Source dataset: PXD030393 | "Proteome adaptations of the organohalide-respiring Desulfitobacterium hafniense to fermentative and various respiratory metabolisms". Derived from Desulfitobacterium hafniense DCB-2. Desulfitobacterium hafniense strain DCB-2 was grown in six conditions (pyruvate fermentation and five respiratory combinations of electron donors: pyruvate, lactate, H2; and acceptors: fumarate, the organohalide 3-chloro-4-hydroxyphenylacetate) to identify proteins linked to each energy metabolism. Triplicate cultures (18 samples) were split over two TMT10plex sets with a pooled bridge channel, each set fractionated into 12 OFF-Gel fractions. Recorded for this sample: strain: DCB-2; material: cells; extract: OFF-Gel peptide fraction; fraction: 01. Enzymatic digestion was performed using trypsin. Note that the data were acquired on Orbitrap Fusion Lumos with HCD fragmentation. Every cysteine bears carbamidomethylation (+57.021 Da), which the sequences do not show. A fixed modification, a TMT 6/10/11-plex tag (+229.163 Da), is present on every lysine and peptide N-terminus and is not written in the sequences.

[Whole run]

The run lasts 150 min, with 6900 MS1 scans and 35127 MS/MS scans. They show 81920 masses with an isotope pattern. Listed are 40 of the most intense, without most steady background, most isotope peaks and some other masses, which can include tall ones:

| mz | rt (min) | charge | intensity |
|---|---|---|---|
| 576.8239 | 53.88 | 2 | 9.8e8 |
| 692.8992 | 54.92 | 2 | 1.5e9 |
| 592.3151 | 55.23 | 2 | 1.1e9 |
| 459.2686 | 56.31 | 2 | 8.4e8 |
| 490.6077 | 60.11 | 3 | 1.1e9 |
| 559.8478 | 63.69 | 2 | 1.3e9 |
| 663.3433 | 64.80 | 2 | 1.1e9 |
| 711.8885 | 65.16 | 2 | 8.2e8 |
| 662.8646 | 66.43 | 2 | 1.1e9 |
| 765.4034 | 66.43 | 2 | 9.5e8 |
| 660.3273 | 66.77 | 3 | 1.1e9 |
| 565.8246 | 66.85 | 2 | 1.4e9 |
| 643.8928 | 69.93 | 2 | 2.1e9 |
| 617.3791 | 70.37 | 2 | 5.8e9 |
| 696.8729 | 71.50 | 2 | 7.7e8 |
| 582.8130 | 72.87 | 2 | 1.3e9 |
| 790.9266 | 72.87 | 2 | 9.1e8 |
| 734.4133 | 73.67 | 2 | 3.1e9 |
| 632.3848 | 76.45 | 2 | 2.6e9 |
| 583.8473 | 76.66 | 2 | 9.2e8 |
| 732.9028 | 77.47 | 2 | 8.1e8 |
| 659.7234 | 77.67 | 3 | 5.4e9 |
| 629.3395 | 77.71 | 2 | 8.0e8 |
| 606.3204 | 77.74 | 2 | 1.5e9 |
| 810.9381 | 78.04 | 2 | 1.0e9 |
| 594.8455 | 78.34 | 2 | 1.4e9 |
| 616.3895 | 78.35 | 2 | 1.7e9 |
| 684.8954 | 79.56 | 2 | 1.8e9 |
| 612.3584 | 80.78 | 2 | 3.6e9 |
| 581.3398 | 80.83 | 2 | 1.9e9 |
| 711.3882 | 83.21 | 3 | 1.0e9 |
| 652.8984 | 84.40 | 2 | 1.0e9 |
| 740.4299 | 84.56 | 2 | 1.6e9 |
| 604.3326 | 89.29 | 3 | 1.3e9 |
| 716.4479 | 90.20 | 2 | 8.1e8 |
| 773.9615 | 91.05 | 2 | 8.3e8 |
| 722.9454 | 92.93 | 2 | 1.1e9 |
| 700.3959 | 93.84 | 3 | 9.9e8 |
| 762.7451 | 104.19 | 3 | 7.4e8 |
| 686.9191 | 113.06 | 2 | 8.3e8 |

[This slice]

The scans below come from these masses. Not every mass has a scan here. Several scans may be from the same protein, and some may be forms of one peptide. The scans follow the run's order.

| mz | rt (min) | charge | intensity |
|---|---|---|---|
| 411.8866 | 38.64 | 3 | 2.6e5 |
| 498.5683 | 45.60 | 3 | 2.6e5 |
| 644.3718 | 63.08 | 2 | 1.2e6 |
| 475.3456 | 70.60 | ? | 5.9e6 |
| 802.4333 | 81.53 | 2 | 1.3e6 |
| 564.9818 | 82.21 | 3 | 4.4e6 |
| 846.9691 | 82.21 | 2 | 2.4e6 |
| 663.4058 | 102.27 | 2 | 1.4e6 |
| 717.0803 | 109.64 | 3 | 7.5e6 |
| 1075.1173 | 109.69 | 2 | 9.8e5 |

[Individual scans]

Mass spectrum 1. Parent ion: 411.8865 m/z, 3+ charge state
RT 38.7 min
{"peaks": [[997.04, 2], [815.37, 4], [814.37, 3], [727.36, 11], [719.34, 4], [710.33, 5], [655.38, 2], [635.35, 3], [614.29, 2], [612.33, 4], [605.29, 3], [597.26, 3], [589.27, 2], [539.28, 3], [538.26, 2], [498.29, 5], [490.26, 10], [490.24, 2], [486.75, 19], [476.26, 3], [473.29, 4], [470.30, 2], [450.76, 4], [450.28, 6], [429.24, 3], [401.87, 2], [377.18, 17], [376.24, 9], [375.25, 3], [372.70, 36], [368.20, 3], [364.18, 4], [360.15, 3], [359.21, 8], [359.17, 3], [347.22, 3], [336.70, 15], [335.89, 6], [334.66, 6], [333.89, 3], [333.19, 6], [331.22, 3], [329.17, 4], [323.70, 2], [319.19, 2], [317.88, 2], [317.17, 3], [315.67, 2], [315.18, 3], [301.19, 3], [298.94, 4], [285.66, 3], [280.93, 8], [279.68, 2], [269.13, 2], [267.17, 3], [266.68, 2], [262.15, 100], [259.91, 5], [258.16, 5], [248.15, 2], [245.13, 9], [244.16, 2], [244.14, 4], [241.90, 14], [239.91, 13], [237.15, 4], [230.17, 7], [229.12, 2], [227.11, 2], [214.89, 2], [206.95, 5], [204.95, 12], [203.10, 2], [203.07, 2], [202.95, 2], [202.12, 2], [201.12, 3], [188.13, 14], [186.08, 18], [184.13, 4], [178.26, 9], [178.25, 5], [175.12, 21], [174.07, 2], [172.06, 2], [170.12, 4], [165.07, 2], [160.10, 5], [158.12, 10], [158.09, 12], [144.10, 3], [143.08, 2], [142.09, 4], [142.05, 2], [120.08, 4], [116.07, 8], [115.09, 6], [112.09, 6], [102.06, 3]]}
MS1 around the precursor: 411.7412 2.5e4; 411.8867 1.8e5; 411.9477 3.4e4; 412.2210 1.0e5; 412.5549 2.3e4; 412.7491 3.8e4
Proposed peptide: ERNDLDSR
Confidence in the match: firm
Assignments: 102.06 (immonium E), 112.09 (immonium R-NH3), 158.09 (y1-NH3), 175.12 (y1), 201.12 (internal-DL-CO), 203.07 (internal-DS), 229.12 (internal-DL), 230.17 (intact tag), 244.14 (y2-H2O), 245.13 (y2-NH3), 258.16 (b2++), 262.15 (y2), 315.18 (b3++), 331.22 (a1), 359.17 (y3-H2O), 359.21 (b1), 360.15 (y3-NH3), 364.18 (b4-NH3++), 372.70 (b4++), 377.18 (y3), 429.24 (b5++), 486.75 (b6++), 490.26 (y4), 498.29 (b2-NH3), 605.29 (y5), 612.33 (b3-NH3), 719.34 (y6), 727.36 (b4-NH3)

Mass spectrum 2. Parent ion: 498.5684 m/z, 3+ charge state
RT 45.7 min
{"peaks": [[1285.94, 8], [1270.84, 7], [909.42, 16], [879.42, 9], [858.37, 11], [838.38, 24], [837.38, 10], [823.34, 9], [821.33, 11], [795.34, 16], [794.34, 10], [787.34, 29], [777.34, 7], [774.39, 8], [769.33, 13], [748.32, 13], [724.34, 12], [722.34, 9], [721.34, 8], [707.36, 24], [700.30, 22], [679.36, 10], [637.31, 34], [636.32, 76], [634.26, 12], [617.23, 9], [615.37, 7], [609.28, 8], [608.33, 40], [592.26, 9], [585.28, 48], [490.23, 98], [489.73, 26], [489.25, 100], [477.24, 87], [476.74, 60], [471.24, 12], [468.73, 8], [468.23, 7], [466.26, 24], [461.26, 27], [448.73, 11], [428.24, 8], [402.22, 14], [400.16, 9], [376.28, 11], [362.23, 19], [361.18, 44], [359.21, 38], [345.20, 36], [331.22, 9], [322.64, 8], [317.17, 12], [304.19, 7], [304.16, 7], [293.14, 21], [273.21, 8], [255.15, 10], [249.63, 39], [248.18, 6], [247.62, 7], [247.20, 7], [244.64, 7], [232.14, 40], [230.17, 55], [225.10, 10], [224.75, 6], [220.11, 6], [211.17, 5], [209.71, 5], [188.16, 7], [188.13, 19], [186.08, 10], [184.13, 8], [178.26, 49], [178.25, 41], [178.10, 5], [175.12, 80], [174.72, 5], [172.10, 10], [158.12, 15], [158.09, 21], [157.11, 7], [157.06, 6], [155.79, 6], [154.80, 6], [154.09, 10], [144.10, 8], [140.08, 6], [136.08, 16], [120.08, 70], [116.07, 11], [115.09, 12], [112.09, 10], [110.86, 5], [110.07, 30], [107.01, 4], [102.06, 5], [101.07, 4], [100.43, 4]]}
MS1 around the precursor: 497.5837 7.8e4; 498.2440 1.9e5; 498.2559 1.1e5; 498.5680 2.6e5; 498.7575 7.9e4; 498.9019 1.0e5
Proposed peptide: DGSFASN(+0.98)SHGER
Confidence in the match: firm
Assignments: 102.06 (immonium E), 110.07 (immonium H), 112.09 (immonium R-NH3), 120.08 (immonium F), 157.11 (y1-H2O), 158.09 (y1-NH3), 175.12 (y1), 230.17 (intact tag), 249.63 (y4++), 293.14 (y5++), 304.16 (y2), 345.20 (b1), 361.18 (y3), 402.22 (b2), 461.26 (a3), 471.24 (b3-H2O), 489.25 (b3), 585.28 (y5), 608.33 (a4), 636.32 (b4), 679.36 (a5), 700.30 (y6), 707.36 (b5), 769.33 (y7-H2O), 787.34 (y7), 858.37 (y8), 909.42 (b7)

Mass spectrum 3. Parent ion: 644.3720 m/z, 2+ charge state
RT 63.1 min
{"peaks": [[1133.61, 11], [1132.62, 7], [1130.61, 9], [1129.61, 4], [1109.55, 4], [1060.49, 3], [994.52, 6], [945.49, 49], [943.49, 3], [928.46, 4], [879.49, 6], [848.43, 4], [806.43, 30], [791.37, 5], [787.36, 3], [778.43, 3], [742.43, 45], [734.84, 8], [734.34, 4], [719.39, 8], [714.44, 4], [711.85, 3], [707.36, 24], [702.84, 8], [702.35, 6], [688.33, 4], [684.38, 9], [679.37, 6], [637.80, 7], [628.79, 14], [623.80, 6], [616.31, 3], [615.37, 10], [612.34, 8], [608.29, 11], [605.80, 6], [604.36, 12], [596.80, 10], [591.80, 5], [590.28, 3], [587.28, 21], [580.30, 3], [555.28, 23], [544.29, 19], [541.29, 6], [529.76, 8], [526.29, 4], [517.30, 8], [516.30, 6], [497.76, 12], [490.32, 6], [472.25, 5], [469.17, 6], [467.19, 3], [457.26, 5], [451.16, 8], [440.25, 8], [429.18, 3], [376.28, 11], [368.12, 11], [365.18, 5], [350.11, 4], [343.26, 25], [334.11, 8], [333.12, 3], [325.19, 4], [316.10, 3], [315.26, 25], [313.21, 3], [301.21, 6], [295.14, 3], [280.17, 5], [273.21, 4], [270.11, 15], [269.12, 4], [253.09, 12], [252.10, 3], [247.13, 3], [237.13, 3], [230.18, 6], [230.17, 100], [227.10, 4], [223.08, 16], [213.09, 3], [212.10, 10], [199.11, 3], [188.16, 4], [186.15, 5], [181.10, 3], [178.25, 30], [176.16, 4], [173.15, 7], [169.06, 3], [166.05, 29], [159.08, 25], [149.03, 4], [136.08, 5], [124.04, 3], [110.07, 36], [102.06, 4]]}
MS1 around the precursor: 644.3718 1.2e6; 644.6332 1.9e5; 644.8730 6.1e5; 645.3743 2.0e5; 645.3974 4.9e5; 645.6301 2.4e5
Proposed peptide: LPEDNNK
Confidence in the match: firm
Assignments: 102.06 (immonium E), 230.17 (intact tag), 315.26 (a1), 343.26 (b1), 376.28 (y1), 490.32 (y2), 604.36 (y3), 684.38 (b4), 719.39 (y4), 848.43 (y5), 928.46 (y6-NH3), 945.49 (y6)

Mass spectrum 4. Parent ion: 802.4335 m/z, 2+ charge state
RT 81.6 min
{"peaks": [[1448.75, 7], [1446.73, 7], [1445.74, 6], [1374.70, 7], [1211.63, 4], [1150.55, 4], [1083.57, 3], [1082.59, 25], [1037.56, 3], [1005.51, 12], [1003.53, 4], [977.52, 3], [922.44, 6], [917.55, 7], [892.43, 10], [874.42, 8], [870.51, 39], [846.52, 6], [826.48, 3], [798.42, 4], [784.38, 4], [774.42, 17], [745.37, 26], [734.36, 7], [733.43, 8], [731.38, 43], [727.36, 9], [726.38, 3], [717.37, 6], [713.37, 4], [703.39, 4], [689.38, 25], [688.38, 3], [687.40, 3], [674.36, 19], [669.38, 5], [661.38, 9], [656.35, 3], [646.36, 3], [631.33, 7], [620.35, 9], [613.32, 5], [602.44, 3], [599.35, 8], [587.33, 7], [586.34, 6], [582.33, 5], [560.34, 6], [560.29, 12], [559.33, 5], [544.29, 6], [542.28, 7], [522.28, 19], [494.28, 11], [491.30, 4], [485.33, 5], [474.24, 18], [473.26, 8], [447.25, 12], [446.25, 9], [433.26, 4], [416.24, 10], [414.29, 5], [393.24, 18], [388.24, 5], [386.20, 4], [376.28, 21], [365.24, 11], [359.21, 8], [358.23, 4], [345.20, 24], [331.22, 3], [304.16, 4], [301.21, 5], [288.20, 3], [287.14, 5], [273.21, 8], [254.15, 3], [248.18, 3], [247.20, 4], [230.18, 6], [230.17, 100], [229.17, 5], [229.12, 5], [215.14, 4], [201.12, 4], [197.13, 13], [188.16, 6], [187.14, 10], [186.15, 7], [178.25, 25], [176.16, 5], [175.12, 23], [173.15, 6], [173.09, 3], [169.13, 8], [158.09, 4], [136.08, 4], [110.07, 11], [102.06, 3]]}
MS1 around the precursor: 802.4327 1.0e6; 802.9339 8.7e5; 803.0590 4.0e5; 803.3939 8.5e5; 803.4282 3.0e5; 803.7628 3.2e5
Proposed peptide: YEPDGTLPVVER
Confidence in the match: firm
Assignments: 102.06 (immonium E), 136.08 (immonium Y), 158.09 (y1-NH3), 175.12 (y1), 230.17 (intact tag), 287.14 (y2-NH3), 304.16 (y2), 365.24 (a1), 386.20 (y3-NH3), 393.24 (b1), 494.28 (a2), 522.28 (b2), 582.33 (y5-NH3), 599.35 (y5), 734.36 (b4), 870.51 (y8), 874.42 (b6-H2O), 892.43 (b6), 977.52 (a7), 1005.51 (b7), 1082.59 (y10), 1211.63 (y11)

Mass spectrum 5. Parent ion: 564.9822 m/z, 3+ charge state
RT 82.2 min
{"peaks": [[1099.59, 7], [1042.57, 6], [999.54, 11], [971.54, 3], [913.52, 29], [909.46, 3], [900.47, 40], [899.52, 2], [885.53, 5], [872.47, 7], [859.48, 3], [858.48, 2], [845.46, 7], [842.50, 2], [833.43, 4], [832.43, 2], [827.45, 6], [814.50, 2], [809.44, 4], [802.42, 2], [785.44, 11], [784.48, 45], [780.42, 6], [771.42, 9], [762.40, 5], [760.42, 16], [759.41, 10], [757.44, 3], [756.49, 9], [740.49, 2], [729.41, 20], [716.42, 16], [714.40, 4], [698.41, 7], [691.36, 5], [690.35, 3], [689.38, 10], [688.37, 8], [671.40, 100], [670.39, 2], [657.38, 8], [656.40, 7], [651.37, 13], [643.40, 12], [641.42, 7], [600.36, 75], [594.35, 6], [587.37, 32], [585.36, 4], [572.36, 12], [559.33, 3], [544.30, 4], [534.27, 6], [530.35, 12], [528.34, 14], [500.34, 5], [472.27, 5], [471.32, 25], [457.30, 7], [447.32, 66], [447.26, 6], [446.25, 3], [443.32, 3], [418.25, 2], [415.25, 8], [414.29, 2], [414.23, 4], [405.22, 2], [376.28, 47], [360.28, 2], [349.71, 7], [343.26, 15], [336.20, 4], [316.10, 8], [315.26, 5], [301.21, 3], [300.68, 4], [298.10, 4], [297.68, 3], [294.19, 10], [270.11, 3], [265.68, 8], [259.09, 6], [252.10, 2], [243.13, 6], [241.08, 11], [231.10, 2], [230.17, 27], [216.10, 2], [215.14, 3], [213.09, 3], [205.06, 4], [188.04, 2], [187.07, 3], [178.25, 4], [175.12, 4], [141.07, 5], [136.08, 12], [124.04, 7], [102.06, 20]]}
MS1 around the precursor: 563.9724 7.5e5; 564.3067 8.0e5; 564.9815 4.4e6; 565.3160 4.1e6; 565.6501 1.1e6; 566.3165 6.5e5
Proposed peptide: LQEALEEGM(+15.99)AK
Confidence in the match: firm
Assignments: 102.06 (immonium E), 187.07 (internal-EG), 205.06 (internal-GM(+15.99)), 215.14 (internal-LE-CO), 230.17 (intact tag), 231.10 (internal-EE-CO), 241.08 (internal-EE-H2O), 243.13 (internal-LE), 259.09 (internal-EE), 265.68 (y3-CH4SO++), 297.68 (y3++), 315.26 (a1), 343.26 (b1), 376.28 (y1), 443.32 (a2), 447.32 (y2), 471.32 (b2), 530.35 (y3-CH4SO), 572.36 (a3), 587.37 (y4-CH4SO), 594.35 (y3), 600.36 (b3), 643.40 (a4), 651.37 (y4), 671.40 (b4), 716.42 (y5-CH4SO), 756.49 (a5), 762.40 (y5-H2O), 780.42 (y5), 784.48 (b5), 845.46 (y6-CH4SO), 885.53 (a6), 909.46 (y6), 913.52 (b6), 1042.57 (b7), 1099.59 (b8)
Looks chimeric with: DTIEAVAAGVSQSGR [z=3] - 175.12 (y1), 446.25 (b2), 534.27 (y5), 559.33 (b3), 688.37 (b4), 690.35 (y7), 759.41 (b5), 832.43 (y9), 858.48 (b6)

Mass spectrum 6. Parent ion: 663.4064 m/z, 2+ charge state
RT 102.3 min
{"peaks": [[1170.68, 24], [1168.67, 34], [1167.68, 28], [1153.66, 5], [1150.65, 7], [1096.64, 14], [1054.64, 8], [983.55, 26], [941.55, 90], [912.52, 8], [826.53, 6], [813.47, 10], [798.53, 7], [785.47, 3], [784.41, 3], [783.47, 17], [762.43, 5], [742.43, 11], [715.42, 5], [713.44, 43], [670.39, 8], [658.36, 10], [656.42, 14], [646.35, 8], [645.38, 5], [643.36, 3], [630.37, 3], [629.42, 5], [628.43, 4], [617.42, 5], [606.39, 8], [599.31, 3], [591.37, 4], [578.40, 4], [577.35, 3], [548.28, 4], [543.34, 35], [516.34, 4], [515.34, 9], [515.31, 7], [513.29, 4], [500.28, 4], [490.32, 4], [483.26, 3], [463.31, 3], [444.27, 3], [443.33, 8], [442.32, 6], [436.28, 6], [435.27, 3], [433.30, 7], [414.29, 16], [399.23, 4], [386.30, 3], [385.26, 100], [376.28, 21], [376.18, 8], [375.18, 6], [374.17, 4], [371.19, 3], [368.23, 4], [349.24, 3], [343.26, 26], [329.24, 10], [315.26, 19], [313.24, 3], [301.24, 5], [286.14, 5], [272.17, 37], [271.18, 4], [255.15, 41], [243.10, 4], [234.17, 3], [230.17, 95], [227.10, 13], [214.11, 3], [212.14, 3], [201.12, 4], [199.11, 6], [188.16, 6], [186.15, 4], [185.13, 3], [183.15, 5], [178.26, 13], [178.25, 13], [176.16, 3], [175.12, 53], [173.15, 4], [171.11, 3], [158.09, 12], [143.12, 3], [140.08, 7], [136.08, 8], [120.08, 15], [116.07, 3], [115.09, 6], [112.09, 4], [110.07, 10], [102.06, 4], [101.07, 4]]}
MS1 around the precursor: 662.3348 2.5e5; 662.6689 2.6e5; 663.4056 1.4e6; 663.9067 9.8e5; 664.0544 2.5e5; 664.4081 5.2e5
Proposed peptide: LAELGIDIPR
Confidence in the match: firm
Assignments: 102.06 (immonium E), 112.09 (immonium R-NH3), 143.12 (internal-LG-CO), 158.09 (y1-NH3), 171.11 (internal-LG), 175.12 (y1), 230.17 (intact tag), 255.15 (y2-NH3), 272.17 (y2), 286.14 (internal-GID), 315.26 (a1), 343.26 (b1), 368.23 (y3-NH3), 371.19 (internal-AELG), 385.26 (y3), 386.30 (a2), 399.23 (internal-LGID), 414.29 (b2), 483.26 (y4-NH3), 500.28 (y4), 515.34 (a3), 543.34 (b3), 628.43 (a4), 656.42 (b4), 670.39 (y6), 713.44 (b5), 783.47 (y7), 798.53 (a6), 826.53 (b6), 912.52 (y8), 941.55 (b7), 983.55 (y9), 1054.64 (b8)

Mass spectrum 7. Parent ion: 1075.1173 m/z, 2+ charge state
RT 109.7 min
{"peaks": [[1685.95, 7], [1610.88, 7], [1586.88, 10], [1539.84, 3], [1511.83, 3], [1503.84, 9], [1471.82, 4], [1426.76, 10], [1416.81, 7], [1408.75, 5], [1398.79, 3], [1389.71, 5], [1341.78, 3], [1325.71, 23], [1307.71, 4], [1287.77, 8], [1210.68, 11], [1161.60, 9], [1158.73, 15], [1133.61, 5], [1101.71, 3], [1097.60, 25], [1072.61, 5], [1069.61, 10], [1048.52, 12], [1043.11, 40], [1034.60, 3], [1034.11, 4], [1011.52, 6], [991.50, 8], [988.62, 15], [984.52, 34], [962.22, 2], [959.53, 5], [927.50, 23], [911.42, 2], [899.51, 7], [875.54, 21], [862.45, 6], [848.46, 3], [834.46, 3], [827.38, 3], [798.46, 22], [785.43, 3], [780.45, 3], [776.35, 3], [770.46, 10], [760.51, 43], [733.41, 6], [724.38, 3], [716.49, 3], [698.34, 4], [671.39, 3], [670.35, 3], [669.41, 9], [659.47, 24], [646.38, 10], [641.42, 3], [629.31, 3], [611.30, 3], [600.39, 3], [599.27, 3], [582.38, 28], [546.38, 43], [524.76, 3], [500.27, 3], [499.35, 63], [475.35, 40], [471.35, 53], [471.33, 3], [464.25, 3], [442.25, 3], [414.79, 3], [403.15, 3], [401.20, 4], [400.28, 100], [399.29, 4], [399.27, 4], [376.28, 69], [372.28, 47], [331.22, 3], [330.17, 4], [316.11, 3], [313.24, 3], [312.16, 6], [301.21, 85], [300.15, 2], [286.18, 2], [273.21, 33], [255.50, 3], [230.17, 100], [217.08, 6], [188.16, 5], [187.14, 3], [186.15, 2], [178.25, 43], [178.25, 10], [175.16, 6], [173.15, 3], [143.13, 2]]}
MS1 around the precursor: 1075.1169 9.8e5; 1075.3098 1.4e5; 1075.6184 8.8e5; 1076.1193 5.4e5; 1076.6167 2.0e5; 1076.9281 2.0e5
Proposed peptide: AVVM(+15.99)SEEGLLDTLAVK
Confidence in the match: firm
Assignments: 217.08 (internal-SE), 230.17 (intact tag), 273.21 (a1), 286.18 (internal-TLA), 300.15 (internal-EGL), 301.21 (b1), 312.16 (internal-LDT-H2O), 316.11 (internal-EEG), 330.17 (internal-LDT), 372.28 (a2), 376.28 (y1), 400.28 (b2), 401.20 (internal-DTLA), 403.15 (internal-SEEG), 471.35 (a3), 475.35 (y2), 499.35 (b3), 546.38 (y3), 582.38 (b4-CH4SO), 646.38 (b4), 659.47 (y4), 669.41 (b5-CH4SO), 733.41 (b5), 760.51 (y5), 798.46 (b6-CH4SO), 834.46 (a6), 862.45 (b6), 875.54 (y6), 927.50 (b7-CH4SO), 984.52 (b8-CH4SO), 988.62 (y7), 991.50 (b7), 1043.11 (p-CH4SO++), 1048.52 (b8), 1097.60 (b9-CH4SO), 1101.71 (y8), 1133.61 (a9), 1158.73 (y9), 1161.60 (b9), 1210.68 (b10-CH4SO), 1287.77 (y10), 1325.71 (b11-CH4SO), 1389.71 (b11), 1416.81 (y11), 1426.76 (b12-CH4SO), 1503.84 (y12), 1539.84 (b13-CH4SO), 1586.88 (y13-CH4SO), 1610.88 (b14-CH4SO), 1685.95 (y14-CH4SO)

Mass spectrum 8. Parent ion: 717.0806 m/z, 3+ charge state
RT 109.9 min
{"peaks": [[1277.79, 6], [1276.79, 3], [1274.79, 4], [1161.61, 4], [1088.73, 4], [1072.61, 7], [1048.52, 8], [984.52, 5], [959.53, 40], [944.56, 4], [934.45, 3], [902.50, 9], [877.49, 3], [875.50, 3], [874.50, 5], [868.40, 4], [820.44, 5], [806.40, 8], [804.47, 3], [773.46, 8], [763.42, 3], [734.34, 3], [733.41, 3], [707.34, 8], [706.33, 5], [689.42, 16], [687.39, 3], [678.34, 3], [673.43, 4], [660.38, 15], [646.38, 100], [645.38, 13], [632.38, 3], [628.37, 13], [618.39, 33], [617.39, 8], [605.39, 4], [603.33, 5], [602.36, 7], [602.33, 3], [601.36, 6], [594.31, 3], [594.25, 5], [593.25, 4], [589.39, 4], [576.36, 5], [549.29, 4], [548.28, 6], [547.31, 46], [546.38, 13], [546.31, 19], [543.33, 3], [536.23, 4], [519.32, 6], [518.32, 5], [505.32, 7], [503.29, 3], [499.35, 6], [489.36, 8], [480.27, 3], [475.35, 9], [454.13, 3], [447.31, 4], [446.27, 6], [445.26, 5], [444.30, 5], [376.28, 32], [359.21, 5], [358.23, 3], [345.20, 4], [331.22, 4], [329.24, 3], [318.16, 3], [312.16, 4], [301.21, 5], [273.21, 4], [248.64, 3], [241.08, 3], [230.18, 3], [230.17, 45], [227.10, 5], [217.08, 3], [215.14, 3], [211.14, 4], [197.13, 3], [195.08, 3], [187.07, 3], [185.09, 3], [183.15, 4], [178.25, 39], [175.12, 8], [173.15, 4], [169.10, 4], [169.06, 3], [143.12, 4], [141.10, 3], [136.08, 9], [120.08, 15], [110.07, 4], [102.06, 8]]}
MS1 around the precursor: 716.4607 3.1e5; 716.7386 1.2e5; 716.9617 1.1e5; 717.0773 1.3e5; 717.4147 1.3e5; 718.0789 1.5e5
Same neutral mass as scan 7, at another charge and at about the same time. The peaks in common include that scan's b3, b4, b5, b8, b9, y1, y2 and y3.
Proposed peptide: AVVM(+15.99)SEEGLLDTLAVK
Confidence in the match: firm
Assignments: 102.06 (immonium E), 230.17 (intact tag), 273.21 (a1), 301.21 (b1), 376.28 (y1), 475.35 (y2), 499.35 (b3), 546.38 (y3), 618.39 (a4), 628.37 (b4-H2O), 646.38 (b4), 733.41 (b5), 984.52 (b8-CH4SO), 1048.52 (b8), 1161.61 (b9)

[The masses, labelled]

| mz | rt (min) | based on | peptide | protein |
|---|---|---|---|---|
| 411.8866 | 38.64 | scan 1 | ERNDLDSR | CoA-substrate-specific enzyme activase (B8FSD8) |
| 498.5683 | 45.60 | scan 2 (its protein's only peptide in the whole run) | DGSFASN(+0.98)SHGER | Transcriptional regulator, XRE family (B8FYC1) (rests on one peptide) |
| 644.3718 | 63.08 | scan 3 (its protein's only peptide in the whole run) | LPEDNNK | Prokaryotic membrane lipoprotein lipid attachment site profile (B8FYC5) (rests on one peptide) |
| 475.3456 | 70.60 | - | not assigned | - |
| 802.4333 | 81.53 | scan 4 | YEPDGTLPVVER | 4Fe-4S ferredoxin iron-sulfur binding domain protein (B8FRA1) |
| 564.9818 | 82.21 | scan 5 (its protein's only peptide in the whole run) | LQEALEEGM(+15.99)AK | a variant or close relative of Transposase (B8FR56) (rests on one peptide) |
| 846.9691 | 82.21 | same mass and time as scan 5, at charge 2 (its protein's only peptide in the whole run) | LQEALEEGM(+15.99)AK | a variant or close relative of Transposase (B8FR56) (rests on one peptide) |
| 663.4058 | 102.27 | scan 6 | LAELGIDIPR | 4Fe-4S ferredoxin iron-sulfur binding domain protein (B8FRA1) |
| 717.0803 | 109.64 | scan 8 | AVVM(+15.99)SEEGLLDTLAVK | CoA-substrate-specific enzyme activase (B8FSD8) |
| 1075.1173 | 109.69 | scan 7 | AVVM(+15.99)SEEGLLDTLAVK | CoA-substrate-specific enzyme activase (B8FSD8) |

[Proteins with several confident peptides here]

- Scans 1, 7 and 8: 2 peptides of CoA-substrate-specific enzyme activase (Dhaf_3911, B8FSD8). These scans cover residues 17-32 and 50-57 of its 264 residues.
- Scans 4 and 6: 2 peptides of 4Fe-4S ferredoxin iron-sulfur binding domain protein (Dhaf_1976, B8FRA1). These scans cover residues 203-224 of its 239 residues.